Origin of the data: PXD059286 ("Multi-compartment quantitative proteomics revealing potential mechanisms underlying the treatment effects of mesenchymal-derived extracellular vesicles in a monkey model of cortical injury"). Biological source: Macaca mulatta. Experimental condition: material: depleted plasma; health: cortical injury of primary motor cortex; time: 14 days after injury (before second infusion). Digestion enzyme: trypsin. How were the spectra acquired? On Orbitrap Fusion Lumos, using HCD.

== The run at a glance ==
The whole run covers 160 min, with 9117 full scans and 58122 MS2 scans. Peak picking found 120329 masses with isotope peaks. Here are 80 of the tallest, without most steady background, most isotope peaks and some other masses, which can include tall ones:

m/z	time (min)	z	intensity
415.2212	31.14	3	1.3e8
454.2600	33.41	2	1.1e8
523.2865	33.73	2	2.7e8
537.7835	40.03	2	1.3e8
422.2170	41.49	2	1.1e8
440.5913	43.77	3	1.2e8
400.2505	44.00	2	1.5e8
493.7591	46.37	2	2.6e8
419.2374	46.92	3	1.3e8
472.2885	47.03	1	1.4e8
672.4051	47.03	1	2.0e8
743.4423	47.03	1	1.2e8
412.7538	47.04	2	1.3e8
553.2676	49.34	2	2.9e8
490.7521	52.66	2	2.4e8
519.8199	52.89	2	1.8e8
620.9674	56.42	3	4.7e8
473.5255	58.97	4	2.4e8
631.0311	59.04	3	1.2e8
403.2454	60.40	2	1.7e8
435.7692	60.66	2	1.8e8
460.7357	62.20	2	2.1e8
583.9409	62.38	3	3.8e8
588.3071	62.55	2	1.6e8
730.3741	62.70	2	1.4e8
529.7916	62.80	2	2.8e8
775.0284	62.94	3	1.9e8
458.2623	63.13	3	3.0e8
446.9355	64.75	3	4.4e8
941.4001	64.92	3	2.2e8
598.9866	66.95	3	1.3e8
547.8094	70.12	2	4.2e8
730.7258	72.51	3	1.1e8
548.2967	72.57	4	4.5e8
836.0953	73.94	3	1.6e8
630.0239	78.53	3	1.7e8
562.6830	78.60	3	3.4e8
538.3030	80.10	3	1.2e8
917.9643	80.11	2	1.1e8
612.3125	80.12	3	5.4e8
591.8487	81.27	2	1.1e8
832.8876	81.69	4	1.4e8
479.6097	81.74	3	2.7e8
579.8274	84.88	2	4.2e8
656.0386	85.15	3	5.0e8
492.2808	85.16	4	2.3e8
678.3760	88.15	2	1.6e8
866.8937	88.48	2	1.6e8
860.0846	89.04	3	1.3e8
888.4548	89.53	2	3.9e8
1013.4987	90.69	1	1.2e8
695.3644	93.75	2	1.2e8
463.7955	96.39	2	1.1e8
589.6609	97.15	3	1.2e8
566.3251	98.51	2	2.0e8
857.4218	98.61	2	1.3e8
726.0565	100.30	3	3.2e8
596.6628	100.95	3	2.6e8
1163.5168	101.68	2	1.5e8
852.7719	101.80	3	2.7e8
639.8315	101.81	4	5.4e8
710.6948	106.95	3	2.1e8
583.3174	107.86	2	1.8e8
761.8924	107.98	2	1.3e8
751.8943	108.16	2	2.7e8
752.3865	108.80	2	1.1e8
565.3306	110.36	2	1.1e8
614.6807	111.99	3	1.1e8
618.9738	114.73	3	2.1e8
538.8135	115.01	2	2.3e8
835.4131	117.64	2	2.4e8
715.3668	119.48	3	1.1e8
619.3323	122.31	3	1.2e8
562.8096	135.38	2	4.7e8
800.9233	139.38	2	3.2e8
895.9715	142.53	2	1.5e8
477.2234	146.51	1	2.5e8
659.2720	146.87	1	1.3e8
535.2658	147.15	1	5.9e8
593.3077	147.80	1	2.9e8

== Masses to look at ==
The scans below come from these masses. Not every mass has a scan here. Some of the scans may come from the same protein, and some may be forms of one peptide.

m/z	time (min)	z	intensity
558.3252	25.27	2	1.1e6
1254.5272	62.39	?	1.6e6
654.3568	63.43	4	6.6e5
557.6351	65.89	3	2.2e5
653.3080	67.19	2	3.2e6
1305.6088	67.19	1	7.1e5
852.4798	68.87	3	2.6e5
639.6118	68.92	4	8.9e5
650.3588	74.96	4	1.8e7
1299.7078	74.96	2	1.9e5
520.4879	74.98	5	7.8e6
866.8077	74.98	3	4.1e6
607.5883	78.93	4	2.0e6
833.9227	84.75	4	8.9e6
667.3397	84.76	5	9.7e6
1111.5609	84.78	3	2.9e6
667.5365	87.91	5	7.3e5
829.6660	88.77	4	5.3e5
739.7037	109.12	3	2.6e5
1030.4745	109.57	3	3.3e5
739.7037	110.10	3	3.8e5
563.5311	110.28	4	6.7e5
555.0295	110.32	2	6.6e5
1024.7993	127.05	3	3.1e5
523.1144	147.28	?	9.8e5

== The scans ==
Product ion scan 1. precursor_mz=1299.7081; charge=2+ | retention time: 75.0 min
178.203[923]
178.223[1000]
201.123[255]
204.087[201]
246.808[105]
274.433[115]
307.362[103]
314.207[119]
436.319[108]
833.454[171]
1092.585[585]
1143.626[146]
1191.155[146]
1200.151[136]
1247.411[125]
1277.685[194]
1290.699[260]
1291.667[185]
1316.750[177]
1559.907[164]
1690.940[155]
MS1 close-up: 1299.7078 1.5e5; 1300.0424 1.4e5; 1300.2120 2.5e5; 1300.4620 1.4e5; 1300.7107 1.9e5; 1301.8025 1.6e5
Proposed peptide: TVLTPATSHMGSVTIRIPANKEFK (0.90)
From: Complement C3 (C3, H9EXI6)
Fragment ions:
1092.59	y20(2+)
1290.70	parent-H2O(2+)
201.12	b2
1316.75	y11
833.45	y7
1559.91	y14
1690.94	y15
1191.16	y22-NH3(2+)
314.21	b3

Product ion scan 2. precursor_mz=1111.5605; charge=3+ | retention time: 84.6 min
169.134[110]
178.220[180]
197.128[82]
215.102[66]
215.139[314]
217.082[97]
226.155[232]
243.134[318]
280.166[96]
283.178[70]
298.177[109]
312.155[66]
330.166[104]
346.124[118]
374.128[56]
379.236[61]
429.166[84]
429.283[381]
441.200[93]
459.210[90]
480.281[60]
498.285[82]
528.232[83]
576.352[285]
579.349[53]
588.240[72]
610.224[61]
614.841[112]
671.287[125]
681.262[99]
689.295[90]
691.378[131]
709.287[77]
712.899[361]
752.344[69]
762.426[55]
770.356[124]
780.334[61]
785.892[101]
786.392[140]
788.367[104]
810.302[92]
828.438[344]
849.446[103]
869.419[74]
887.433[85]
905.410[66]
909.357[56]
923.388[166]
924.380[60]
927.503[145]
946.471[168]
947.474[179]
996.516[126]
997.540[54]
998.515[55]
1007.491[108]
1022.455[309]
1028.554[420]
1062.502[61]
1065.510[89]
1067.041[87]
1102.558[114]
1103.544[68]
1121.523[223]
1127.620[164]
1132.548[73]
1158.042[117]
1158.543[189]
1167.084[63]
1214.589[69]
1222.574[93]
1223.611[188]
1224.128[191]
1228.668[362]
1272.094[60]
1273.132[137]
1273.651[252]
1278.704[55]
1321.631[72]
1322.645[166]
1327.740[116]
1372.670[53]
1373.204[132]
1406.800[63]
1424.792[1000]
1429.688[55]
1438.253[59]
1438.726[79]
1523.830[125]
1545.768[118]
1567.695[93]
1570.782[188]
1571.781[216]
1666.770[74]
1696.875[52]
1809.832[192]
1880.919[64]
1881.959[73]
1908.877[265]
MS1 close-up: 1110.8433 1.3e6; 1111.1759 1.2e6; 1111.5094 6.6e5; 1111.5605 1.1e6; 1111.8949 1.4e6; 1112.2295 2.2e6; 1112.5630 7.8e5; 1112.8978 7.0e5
Proposed peptide: LESEETVVLEAHDANGDVPVTVTVHDFPGKK (0.99)
From: Complement C3 (C3, H9EXI6)
Fragment ions:
1424.79	y13
1028.55	y9
429.28	y4
1228.67	y11
712.90	y13(2+)
828.44	y7
243.13	b2
215.14	a2
576.35	y5
1908.88	b18
1809.83	b17
1223.61	y23(2+)
1127.62	y10
927.50	y8
1373.20	y26(2+)
691.38	y6
671.29	b6-H2O
770.36	b7-H2O
346.12	internal ESE
1545.77	y29(2+)
1327.74	y12
1102.56	y21(2+)
614.84	y11(2+)
169.13	internal VP-CO
298.18	internal PVT
330.17	b3
788.37	b7
217.08	internal ES
280.17	y5-NH3(2+)
441.20	b4-H2O
459.21	b4
689.30	b6
1067.04	y20(2+)
887.43	b8
197.13	internal VP
869.42	b8-H2O
1321.63	b25(2+)
283.18	internal PGK
1103.54	b21(2+)
215.10	internal DV
905.41	b17(2+)
312.16	b3-H2O
1167.08	y22(2+)
1406.80	y13-H2O
762.43	y14(2+)
998.52	y19(2+)

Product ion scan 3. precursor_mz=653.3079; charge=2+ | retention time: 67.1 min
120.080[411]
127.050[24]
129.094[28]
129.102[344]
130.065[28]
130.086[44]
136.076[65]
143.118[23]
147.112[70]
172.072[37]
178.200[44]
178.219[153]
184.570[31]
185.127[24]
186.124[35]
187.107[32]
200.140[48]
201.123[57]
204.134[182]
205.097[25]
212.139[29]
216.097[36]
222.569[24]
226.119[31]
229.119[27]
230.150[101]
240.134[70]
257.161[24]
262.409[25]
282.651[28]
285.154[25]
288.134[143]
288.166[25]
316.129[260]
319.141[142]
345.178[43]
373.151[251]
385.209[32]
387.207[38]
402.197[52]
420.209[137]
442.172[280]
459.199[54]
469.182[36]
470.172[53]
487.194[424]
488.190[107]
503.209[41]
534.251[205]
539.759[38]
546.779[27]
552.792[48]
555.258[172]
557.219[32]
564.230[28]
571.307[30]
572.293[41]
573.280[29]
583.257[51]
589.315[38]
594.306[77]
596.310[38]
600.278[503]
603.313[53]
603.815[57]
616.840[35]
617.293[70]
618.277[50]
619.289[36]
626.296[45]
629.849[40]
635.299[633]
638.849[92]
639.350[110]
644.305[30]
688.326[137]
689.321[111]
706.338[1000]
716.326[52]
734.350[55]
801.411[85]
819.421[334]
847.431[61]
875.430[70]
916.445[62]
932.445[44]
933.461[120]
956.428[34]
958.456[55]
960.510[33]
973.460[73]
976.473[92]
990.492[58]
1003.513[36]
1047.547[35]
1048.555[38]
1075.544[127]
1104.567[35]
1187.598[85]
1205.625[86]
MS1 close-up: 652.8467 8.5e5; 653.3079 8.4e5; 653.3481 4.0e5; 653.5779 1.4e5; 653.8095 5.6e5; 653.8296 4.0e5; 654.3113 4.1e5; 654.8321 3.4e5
Proposed peptide: (pyro)-QGFGNIATNTDGK (0.99)
From: Fibrinogen beta chain (FGB, F6UZ87)
Fragment ions:
706.34	y7
635.30	y6
600.28	b6
487.19	b5
120.08	imm. F
129.10	y1-H2O
819.42	y8
316.13	b3
373.15	b4
534.25	y5
204.13	y2
288.13	a3
319.14	internal FGN
420.21	y4
688.33	y7-H2O
933.46	y9
801.41	y8-H2O
973.46	y10-NH3
147.11	y1
617.29	y6-H2O
916.45	y9-NH3
990.49	y10
459.20	a5
402.20	y4-H2O
583.26	b6-NH3
618.28	y6-NH3
130.09	y1-NH3
172.07	internal GN
216.10	internal TN
469.18	b5-H2O
186.12	y2-H2O
187.11	y2-NH3
644.31	parent-H2O(2+)
285.15	internal GNI
205.10	internal GF
185.13	internal IA

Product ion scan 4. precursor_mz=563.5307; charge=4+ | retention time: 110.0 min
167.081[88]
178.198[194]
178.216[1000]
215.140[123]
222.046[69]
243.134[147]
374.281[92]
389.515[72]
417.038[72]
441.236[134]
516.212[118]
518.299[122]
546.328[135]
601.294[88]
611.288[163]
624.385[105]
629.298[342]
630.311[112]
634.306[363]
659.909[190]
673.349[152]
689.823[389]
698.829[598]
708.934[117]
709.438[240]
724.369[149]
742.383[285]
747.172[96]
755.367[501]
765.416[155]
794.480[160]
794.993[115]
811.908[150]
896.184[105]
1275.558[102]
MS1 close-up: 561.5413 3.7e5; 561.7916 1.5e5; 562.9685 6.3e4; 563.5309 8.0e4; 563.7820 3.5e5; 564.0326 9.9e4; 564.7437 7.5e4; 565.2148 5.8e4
Proposed peptide: MGPTELLIEMEDW(diox)KGDKVK (0.30) / MGPTELLIEM(diox)EDWKGDKVK (0.05)
From: Fibrinogen beta chain (FGB, F6UZ87), if the peptide is right
Fragment ions, assuming the first:
698.83	y11(2+)
755.37	y12(2+)
689.82	y11-H2O(2+)
634.31	y10(2+)
629.30	b6
742.38	b7
611.29	b6-H2O
811.91	y13(2+)
724.37	b7-H2O
243.13	internal EL
546.33	y5
441.24	internal PTEL
215.14	internal EL-CO
516.21	b5
374.28	y3

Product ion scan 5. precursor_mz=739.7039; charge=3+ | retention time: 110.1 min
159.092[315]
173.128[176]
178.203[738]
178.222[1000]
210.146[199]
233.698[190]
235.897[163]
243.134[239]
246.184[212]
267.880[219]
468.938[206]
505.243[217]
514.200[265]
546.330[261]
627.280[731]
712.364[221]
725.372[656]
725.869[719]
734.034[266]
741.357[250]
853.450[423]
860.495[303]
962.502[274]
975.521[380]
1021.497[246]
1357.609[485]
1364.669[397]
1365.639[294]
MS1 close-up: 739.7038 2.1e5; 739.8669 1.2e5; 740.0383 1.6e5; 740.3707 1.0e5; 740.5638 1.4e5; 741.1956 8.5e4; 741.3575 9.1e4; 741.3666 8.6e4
Proposed peptide: M(ox)GPT(-h2o)ELLIEMEDWKGDKVK (0.25) / M(ox)GPTE(-h2o)LLIEMEDWKGDKVK (0.10)
From: Fibrinogen beta chain (FGB, F6UZ87), if the peptide is right
Fragment ions, assuming the first:
627.28	b6
1357.61	b12
853.45	b8
1364.67	y11
975.52	y8
159.09	imm. W
860.50	y7
734.03	parent-NH3(3+)
514.20	b5
546.33	y5
243.13	internal EL
246.18	y2

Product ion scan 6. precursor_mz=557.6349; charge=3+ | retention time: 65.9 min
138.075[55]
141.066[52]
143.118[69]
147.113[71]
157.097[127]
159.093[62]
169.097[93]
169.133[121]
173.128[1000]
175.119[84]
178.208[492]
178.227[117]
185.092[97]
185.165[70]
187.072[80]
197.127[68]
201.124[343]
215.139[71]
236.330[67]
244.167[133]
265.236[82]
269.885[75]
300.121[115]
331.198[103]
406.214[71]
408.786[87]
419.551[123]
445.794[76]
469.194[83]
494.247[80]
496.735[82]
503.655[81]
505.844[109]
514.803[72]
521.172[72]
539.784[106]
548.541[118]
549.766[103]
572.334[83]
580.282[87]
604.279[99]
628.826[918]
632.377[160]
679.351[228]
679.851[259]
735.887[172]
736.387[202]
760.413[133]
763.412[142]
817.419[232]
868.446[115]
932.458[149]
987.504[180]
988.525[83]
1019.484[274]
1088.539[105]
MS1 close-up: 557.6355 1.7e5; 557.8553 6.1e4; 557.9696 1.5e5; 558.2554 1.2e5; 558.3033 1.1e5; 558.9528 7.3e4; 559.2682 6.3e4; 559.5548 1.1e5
Compared with scan 1, the neutral mass is about 927.52 Da lighter. Recurring here: scan 1's b2. Shifted by that mass, divided by the ion's charge: scan 1's y14 to 632.38 (y6 here), y15 to 763.41 (y7 here), y20(2+) to 628.83 (y12(2+) here).
Proposed peptide: TVLTPATSHMGSVTIR (0.99)
From: Complement C3 (C3, H9EXI6)
Fragment ions:
173.13	a2
628.83	y12(2+)
201.12	b2
679.85	y13(2+)+i
679.35	y13(2+)
736.39	y14(2+)+i
987.50	y9
735.89	y14(2+)
632.38	y6
763.41	y7
1088.54	y10
175.12	y1
494.25	y9(2+)

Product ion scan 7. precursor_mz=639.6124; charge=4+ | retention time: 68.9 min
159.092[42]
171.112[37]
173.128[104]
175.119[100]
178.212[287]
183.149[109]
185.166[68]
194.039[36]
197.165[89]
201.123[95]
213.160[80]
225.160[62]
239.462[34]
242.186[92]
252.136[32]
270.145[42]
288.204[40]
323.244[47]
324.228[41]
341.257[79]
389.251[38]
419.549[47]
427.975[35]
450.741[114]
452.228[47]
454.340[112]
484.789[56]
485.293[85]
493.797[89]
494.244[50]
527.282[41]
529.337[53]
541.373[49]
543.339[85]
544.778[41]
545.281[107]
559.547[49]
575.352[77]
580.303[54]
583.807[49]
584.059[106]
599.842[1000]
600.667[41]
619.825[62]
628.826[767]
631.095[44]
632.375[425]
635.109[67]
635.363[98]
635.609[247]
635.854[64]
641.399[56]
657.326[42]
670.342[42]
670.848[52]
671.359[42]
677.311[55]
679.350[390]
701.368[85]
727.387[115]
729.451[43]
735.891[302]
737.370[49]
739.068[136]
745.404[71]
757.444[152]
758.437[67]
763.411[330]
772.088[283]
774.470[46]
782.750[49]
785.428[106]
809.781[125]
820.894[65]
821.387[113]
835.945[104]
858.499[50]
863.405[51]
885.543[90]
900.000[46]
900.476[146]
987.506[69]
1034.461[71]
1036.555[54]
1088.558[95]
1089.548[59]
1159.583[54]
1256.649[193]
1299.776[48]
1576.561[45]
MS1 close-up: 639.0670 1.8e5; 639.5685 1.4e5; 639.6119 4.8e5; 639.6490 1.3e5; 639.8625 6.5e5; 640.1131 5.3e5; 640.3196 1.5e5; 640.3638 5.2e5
Against scan 6, this peptide measures about 884.54 Da heavier. Recurring here: scan 6's y1, y6, y7, y9, y10, y12(2+), y13(2+) and y14(2+).
Proposed peptide: KLVLSSEKTVLTPATSHMGSVTIR (0.99)
From: Complement C3 (C3, H9EXI6)
Fragment ions:
628.83	y12(2+)
632.38	y6
679.35	y13(2+)
763.41	y7
735.89	y14(2+)
772.09	y22(3+)
635.61	parent-NH3(4+)+i
1256.65	y12
757.44	b7
900.48	y8
739.07	y21(3+)
809.78	y23(3+)
727.39	y14-NH3(2+)
450.74	y8(2+)
454.34	b4
785.43	y15(2+)
173.13	internal LS-CO
835.95	y16(2+)
175.12	y1
635.36	parent-NH3(4+)
1088.56	y10
201.12	internal LS
242.19	b2
885.54	b8
493.80	b9(2+)
543.34	b10(2+)
485.29	b9-NH3(2+)
701.37	y20(3+)
213.16	internal LV
341.26	b3
575.35	y5
745.40	y7-H2O
987.51	y9
185.17	internal LV-CO
635.11	parent-H2O(4+)
635.85	parent-NH3(4+)+2i
619.83	y12-H2O(2+)
225.16	b2-NH3
484.79	b9-H2O(2+)
641.40	b12-H2O(2+)
1159.58	y11
580.30	y11(2+)
670.85	y13-NH3(2+)
541.37	b5
1299.78	b12
323.24	b3-H2O
419.55	y12(3+)
900.00	y17(2+)
729.45	a7
270.15	internal TPA
670.34	y13-H2O(2+)
544.78	y10(2+)
324.23	b3-NH3
288.20	y2
389.25	y3
252.14	internal TPA-H2O

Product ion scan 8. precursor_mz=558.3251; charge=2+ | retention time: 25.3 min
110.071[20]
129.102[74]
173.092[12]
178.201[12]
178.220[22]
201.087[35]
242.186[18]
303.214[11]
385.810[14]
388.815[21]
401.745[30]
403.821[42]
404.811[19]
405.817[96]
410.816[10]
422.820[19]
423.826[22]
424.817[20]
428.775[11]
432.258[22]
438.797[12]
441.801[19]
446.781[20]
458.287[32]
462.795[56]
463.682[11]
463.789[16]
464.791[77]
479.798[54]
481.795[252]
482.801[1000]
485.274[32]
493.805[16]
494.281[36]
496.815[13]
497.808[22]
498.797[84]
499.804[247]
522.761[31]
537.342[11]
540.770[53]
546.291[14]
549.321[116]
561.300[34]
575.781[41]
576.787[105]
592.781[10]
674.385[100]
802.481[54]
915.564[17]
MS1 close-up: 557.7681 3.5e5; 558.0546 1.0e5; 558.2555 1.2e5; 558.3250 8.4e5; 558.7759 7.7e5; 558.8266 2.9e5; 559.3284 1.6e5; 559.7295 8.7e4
Proposed peptide: EALKLEERK (0.99)
From: a variant or close relative of Complement C3 (C3, H9EXI6)
Fragment ions:
549.32	parent-H2O(2+)
674.39	y5
129.10	y1-H2O
802.48	y6
201.09	b2
561.30	y4
458.29	y7(2+)
485.27	b8(2+)
401.75	y6(2+)
432.26	y3
915.56	y7
493.81	y8(2+)
173.09	a2
303.21	y2
537.34	b5-H2O

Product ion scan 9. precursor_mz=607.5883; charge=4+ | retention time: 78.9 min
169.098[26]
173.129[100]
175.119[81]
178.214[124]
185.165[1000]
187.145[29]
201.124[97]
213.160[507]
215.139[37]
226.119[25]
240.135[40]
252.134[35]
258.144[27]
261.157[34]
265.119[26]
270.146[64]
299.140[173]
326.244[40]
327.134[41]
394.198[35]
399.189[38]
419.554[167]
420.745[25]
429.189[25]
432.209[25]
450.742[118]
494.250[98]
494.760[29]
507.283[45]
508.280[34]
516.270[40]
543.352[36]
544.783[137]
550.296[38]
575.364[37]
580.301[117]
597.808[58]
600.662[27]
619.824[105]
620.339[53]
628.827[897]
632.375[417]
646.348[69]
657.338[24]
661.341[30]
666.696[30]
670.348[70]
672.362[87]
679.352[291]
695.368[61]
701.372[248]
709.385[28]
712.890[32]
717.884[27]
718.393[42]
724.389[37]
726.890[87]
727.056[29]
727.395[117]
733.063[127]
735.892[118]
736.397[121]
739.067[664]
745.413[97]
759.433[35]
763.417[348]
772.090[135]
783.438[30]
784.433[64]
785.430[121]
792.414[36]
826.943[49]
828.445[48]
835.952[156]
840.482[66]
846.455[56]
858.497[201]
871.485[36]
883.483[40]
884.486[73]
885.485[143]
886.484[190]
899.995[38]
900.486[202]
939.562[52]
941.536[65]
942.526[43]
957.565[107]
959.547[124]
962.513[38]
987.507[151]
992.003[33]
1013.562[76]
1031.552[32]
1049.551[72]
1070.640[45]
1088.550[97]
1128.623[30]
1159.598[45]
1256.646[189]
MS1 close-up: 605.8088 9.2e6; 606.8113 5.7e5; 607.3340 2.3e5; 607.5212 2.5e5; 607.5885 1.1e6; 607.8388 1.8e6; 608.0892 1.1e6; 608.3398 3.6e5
Against scan 7, the neutral mass is about 128.10 Da lighter. Recurring here: scan 7's y13(2+), y14(2+), y15(2+), y16(2+), y17(2+), y20(3+), y21(3+) and y22(3+). Moved by the same mass: that scan's b3 to 213.16 (b2 here), b4 to 326.24 (b3 here).
Proposed peptide: LVLSSEKTVLTPATSHMGSVTIR (0.99)
From: Complement C3 (C3, H9EXI6)
Fragment ions:
185.17	a2
628.83	y12(2+)
739.07	y21(3+)
213.16	b2
632.38	y6
763.42	y7
679.35	y13(2+)
701.37	y20(3+)
858.50	b8
1256.65	y12
419.55	y12(3+)
835.95	y16(2+)
987.51	y9
544.78	y10(2+)
772.09	y22(3+)
785.43	y15(2+)
736.40	y14(2+)+i
450.74	y8(2+)
735.89	y14(2+)
727.40	y14-H2O(2+)+i
580.30	y11(2+)
957.57	b9
619.82	y12-H2O(2+)
173.13	internal LS-CO
1088.55	y10
745.41	y7-H2O
201.12	internal LS
726.89	y14-H2O(2+)
672.36	y19(3+)
175.12	y1
670.35	y13-H2O(2+)
840.48	b8-H2O
270.15	internal TPA
939.56	b9-H2O
826.94	y16-H2O(2+)
1159.60	y11
1070.64	b10
326.24	b3
240.14	internal EK-H2O
900.00	y17(2+)
215.14	internal LT
252.13	internal TPA-H2O
187.15	internal LT-CO
258.14	internal EK
169.10	internal PA
420.75	b8-H2O(2+)
432.21	internal SSEK

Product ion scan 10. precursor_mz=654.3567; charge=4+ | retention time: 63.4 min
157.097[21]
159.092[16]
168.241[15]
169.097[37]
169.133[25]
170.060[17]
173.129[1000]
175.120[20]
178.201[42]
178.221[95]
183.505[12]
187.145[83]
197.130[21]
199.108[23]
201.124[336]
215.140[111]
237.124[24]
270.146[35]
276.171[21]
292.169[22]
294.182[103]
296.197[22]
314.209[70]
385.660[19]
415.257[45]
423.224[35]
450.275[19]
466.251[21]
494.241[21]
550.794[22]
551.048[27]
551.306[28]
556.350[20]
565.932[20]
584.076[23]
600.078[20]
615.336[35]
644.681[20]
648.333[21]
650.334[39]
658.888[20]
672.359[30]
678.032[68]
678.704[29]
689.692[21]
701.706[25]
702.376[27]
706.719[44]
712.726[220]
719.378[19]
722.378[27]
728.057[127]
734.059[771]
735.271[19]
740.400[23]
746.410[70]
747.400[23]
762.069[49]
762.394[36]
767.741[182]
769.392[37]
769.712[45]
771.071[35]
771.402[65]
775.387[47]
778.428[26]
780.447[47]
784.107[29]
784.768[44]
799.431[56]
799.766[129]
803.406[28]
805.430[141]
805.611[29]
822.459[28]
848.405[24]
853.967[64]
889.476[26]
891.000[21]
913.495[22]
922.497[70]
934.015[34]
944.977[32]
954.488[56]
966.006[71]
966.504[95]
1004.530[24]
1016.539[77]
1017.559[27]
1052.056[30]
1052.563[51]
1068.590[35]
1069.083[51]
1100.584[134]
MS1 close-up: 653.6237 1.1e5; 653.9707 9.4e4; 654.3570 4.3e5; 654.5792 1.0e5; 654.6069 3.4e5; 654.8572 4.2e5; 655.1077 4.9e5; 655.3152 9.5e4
Compared with scan 1, this peptide measures about 16.00 Da heavier. Recurring here: scan 1's b2 and b3. Shifted by that mass, divided by the ion's charge: that scan's y20(2+) to 1100.58.
Proposed peptide: TVLTPATSHM(ox)GSVTIRIPANKEFK (0.99)
From: Complement C3 (C3, H9EXI6)
Fragment ions:
173.13	a2
734.06	y20(3+)
201.12	b2
767.74	y21(3+)
805.43	y22(3+)
1100.58	y20(2+)
215.14	internal LT
294.18	y2
966.50	y17(2+)+i
187.15	internal LT-CO
1016.54	y18(2+)
966.01	y17(2+)
314.21	b3
922.50	y16(2+)
678.03	y18(3+)
853.97	y15(2+)
1052.56	y19(2+)+i
1069.08	y20-CH4SO(2+)+i
780.45	y14(2+)
415.26	b4
169.10	internal PA
1068.59	y20-CH4SO(2+)
615.34	y16(3+)
270.15	internal TPA
423.22	y3
934.02	y17-CH4SO(2+)
1052.06	y19(2+)
701.71	y19(3+)
199.11	internal TP
913.50	y16-H2O(2+)
296.20	b3-H2O
276.17	y2-H2O
197.13	internal LT-H2O
648.33	y5-NH3
658.89	y11(2+)
719.38	y6-NH3

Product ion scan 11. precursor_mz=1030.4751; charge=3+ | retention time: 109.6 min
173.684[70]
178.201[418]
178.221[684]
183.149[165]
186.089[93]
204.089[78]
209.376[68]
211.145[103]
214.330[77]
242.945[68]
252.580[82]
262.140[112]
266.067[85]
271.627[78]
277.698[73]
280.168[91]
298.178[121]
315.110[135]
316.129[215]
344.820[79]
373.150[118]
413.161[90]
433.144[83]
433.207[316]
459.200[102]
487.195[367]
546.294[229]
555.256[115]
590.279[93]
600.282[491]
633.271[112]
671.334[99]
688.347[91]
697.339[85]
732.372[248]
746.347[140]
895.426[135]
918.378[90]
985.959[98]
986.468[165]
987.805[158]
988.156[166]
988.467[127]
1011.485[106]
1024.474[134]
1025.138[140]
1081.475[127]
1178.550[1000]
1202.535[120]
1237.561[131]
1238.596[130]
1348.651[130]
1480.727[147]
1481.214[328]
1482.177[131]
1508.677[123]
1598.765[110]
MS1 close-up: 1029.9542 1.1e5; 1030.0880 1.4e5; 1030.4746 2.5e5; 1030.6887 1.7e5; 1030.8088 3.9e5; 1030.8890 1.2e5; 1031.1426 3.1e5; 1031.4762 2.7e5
Proposed peptide: QGFGNIATNTDGKNYC(cam)GLPGEYWLGNDK (0.90)
From: Fibrinogen beta chain (FGB, F6UZ87)
Fragment ions:
1178.55	y10
600.28	b6-NH3
487.20	b5-NH3
433.21	y4
732.37	y6
546.29	y5
316.13	b3-NH3
986.47	b10-H2O
183.15	internal LP-CO
746.35	y13-NH3(2+)
895.43	y7
1024.47	y8
1348.65	y12
1081.48	y9
1508.68	y13
373.15	b4-NH3
262.14	y2
633.27	internal PGEYW
211.15	internal LP
985.96	y17(2+)
186.09	b2
688.35	b7

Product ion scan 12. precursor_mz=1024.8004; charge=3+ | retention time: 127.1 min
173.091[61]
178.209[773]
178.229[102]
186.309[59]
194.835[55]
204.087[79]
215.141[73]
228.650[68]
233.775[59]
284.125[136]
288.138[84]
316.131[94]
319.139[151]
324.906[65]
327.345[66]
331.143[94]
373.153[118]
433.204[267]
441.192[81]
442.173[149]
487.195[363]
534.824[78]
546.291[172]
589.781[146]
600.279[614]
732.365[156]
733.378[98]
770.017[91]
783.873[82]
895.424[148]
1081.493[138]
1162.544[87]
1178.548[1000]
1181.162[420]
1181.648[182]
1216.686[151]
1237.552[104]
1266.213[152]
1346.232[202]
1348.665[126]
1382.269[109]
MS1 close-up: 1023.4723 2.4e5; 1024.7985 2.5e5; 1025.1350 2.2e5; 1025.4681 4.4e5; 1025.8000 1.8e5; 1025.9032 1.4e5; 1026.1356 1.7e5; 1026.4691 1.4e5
Compared with scan 11, this peptide measures about 17.02 Da lighter. Shared peaks include scan 11's y4, y5, y6, y7, y9, y10 and y12.
Proposed peptide: (pyro)-QGFGNIATNTDGKNYC(cam)GLPGEYWLGNDK (0.90)
From: Fibrinogen beta chain (FGB, F6UZ87)
Fragment ions:
1178.55	y10
600.28	b6
487.20	b5
433.20	y4
546.29	y5
732.37	y6
319.14	internal FGN
895.42	y7
589.78	y10(2+)
1081.49	y9
284.13	internal PGE
1348.67	y12
373.15	b4
331.14	internal C(cam)GL
316.13	b3
288.14	a3
173.09	internal AT

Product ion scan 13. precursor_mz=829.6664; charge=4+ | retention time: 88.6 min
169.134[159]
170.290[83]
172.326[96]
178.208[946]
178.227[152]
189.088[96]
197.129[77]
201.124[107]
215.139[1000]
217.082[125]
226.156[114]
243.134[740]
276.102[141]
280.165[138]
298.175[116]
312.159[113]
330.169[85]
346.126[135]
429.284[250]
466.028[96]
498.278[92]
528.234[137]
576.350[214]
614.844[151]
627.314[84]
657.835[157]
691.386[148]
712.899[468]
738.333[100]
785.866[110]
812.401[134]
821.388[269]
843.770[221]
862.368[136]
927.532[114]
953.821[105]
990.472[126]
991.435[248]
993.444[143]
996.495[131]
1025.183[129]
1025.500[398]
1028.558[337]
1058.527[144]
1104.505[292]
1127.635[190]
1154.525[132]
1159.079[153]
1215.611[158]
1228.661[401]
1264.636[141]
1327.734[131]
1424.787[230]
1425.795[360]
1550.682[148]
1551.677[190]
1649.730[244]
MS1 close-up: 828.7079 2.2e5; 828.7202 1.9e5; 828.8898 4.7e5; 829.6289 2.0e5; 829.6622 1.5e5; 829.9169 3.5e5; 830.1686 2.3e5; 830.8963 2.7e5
Proposed peptide: LESEETVVLEAHDAN(-nh3)GDVPVTVTVHDFPGKK (0.35)
From: Complement C3 (C3, H9EXI6), if the peptide is right
Fragment ions:
215.14	a2
243.13	b2
712.90	y13(2+)
1228.66	y11
1425.80	y13+i
1028.56	y9
429.28	y4
1424.79	y13
576.35	y5
1127.64	y10
169.13	internal VP-CO
614.84	y11(2+)
691.39	y6
1058.53	y20(2+)
1264.64	y24(2+)
280.17	y5-NH3(2+)
346.13	internal ESE
1327.73	y12
1025.18	y29(3+)
217.08	internal ES
298.18	internal PVT
312.16	b3-H2O
201.12	internal TV
189.09	internal ES-CO
330.17	b3
197.13	internal VP

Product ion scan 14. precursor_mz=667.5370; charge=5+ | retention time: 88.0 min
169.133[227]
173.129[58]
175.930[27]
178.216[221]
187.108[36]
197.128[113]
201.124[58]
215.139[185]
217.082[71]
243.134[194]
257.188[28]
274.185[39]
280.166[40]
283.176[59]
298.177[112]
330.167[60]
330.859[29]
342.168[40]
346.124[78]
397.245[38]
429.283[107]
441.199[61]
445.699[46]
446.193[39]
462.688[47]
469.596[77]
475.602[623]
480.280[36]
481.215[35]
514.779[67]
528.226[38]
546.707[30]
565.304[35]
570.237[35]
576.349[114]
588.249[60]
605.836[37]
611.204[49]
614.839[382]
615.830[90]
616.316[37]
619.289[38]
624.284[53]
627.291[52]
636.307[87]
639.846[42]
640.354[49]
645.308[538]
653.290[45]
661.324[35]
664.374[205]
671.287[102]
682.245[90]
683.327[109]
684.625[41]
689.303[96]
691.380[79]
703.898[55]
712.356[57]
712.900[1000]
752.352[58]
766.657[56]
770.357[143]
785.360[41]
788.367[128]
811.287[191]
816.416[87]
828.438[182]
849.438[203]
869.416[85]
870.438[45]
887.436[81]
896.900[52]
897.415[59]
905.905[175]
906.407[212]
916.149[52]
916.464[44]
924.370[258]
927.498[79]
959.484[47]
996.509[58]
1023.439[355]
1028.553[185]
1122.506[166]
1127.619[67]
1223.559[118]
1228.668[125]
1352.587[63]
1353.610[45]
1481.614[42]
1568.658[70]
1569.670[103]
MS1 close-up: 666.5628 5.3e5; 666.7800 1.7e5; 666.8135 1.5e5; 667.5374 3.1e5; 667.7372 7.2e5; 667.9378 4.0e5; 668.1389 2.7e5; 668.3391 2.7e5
Compared with scan 2, this peptide measures about 0.99 Da heavier. Recurring here: that scan's y6, y7, y8, y9, y10, y11, y11(2+) and y13(2+). Moved by the same mass, divided by the ion's charge: scan 2's b17(2+) to 905.91.
Proposed peptide: LESEETVVLEAHDAN(deam)GDVPVTVTVHDFPGKK (0.85)
From: Complement C3 (C3, H9EXI6)
Fragment ions:
712.90	y13(2+)
475.60	y13(3+)
614.84	y11(2+)
169.13	internal VP-CO
906.41	b17(2+)+i
664.37	y12(2+)
849.44	y24(3+)
243.13	b2
1028.55	y9
215.14	a2
828.44	y7
905.91	b17(2+)
770.36	b7-H2O
788.37	b7
1228.67	y11
576.35	y5
197.13	internal VP
298.18	internal PVT
429.28	y4
671.29	b6-H2O
689.30	b6
816.42	y23(3+)
869.42	b8-H2O
887.44	b8
927.50	y8
691.38	y6
346.12	internal ESE
217.08	internal ES
1127.62	y10
514.78	y9(2+)
441.20	b4-H2O
588.25	b5
330.17	b3
283.18	internal PGK
201.12	internal TV
173.13	internal TV-CO
703.90	y13-H2O(2+)
916.15	y26(3+)
896.90	b17-H2O(2+)
280.17	y5-NH3(2+)
397.25	internal VPVT
605.84	y11-H2O(2+)
570.24	b5-H2O

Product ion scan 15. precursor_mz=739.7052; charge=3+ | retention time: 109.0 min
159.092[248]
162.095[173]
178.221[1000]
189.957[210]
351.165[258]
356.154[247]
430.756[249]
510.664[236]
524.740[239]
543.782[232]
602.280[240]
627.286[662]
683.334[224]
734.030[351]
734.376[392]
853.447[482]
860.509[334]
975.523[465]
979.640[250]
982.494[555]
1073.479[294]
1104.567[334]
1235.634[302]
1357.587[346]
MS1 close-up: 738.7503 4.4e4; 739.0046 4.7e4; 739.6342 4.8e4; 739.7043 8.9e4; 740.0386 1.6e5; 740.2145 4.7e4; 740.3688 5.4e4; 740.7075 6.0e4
Proposed peptide: M(ox)GPT(-h2o)ELLIEMEDWKGDKVK (0.25) / M(ox)GPTE(-h2o)LLIEMEDWKGDKVK (0.10)
From: Fibrinogen beta chain (FGB, F6UZ87), if the peptide is right
Fragment ions, assuming the first:
627.29	b6
982.49	b9
853.45	b8
975.52	y8
734.03	parent-NH3(3+)
1357.59	b12
1104.57	y9
860.51	y7
430.76	y7(2+)
159.09	imm. W
543.78	y9-H2O(2+)

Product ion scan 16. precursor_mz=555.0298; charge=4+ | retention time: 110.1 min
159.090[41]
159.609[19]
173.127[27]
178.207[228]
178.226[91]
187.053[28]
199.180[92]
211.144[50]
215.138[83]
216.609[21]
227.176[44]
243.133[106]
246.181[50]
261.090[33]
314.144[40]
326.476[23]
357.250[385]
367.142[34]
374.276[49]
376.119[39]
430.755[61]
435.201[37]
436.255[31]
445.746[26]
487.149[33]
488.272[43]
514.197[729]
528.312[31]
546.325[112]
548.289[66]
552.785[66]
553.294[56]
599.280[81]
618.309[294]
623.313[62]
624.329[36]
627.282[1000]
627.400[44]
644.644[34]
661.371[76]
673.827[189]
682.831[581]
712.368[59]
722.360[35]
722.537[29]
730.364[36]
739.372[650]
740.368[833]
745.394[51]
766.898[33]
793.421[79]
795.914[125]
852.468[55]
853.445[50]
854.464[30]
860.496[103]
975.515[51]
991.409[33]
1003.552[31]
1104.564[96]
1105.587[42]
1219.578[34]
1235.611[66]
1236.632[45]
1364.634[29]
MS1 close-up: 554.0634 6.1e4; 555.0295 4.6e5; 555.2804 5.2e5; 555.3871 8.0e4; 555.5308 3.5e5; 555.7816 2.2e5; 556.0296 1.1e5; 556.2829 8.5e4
Proposed peptide: M(ox)GPT(-h2o)ELLIEMEDWKGDKVK (0.75) / M(ox)GPTE(-h2o)LLIEMEDWKGDKVK (0.05)
From: Fibrinogen beta chain (FGB, F6UZ87)
Fragment ions, assuming the first:
627.28	b6
740.37	b7
514.20	b5
739.37	y12(2+)
682.83	y11(2+)
357.25	y3-NH3
618.31	y10(2+)
673.83	y11-H2O(2+)
795.91	y13(2+)
546.33	y5
243.13	internal EL
860.50	y7
1104.56	y9
199.18	internal LL-CO
215.14	internal EL-CO
552.79	y9(2+)
1235.61	y10
430.76	y7(2+)
712.37	a7
852.47	y14(2+)
975.52	y8
853.45	b8
246.18	y2
374.28	y3
227.18	internal LL
488.27	y8(2+)
159.09	imm. W
376.12	internal MED
730.36	y12-H2O(2+)
722.36	b7-H2O
367.14	b4-H2O
261.09	internal EM
528.31	y5-H2O
1364.63	y11
187.05	b2-H2O

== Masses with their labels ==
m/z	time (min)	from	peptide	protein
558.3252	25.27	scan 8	EALKLEERK	a variant or close relative of Complement C3 (H9EXI6)
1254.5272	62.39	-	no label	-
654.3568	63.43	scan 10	TVLTPATSHM(ox)GSVTIRIPANKEFK	Complement C3 (H9EXI6)
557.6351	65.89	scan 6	TVLTPATSHMGSVTIR	Complement C3 (H9EXI6)
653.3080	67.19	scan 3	(pyro)-QGFGNIATNTDGK	FGB
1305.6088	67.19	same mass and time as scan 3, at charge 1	(pyro)-QGFGNIATNTDGK	FGB
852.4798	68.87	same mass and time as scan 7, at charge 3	KLVLSSEKTVLTPATSHMGSVTIR	Complement C3 (H9EXI6)
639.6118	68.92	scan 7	KLVLSSEKTVLTPATSHMGSVTIR	Complement C3 (H9EXI6)
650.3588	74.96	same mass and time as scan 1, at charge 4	TVLTPATSHMGSVTIRIPANKEFK	Complement C3 (H9EXI6)
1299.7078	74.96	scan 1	TVLTPATSHMGSVTIRIPANKEFK	Complement C3 (H9EXI6)
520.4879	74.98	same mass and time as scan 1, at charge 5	TVLTPATSHMGSVTIRIPANKEFK	Complement C3 (H9EXI6)
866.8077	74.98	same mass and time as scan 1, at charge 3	TVLTPATSHMGSVTIRIPANKEFK	Complement C3 (H9EXI6)
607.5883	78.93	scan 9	LVLSSEKTVLTPATSHMGSVTIR	Complement C3 (H9EXI6)
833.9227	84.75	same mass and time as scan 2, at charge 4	LESEETVVLEAHDANGDVPVTVTVHDFPGKK	Complement C3 (H9EXI6)
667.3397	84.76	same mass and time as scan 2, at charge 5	LESEETVVLEAHDANGDVPVTVTVHDFPGKK	Complement C3 (H9EXI6)
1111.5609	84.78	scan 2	LESEETVVLEAHDANGDVPVTVTVHDFPGKK	Complement C3 (H9EXI6)
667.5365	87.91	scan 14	LESEETVVLEAHDAN(deam)GDVPVTVTVHDFPGKK	Complement C3 (H9EXI6)
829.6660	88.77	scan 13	LESEETVVLEAHDAN(-nh3)GDVPVTVTVHDFPGKK (only a guess)	Complement C3 (H9EXI6), if the peptide is right
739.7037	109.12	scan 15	M(ox)GPT(-h2o)ELLIEMEDWKGDKVK (only a guess)	FGB, if the peptide is right
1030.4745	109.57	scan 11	QGFGNIATNTDGKNYC(cam)GLPGEYWLGNDK	FGB
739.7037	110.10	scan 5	M(ox)GPT(-h2o)ELLIEMEDWKGDKVK (only a guess)	FGB, if the peptide is right
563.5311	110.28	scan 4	MGPTELLIEMEDW(diox)KGDKVK (only a guess)	FGB, if the peptide is right
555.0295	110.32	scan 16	M(ox)GPT(-h2o)ELLIEMEDWKGDKVK (site uncertain)	FGB
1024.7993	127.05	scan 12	(pyro)-QGFGNIATNTDGKNYC(cam)GLPGEYWLGNDK	FGB
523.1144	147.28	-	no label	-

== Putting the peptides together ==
- Scans 1, 2, 6, 7, 8, 9, 10 and 14: 6 peptides of Complement C3 (C3, H9EXI6) or of its close relatives. Scan 13 may belong here too.
- Scans 3, 11, 12 and 16: 3 peptides of Fibrinogen beta chain (FGB, F6UZ87). These scans cover residues 301-328 and 335-353 of its 491 residues. Scans 4, 5 and 15 may belong here too.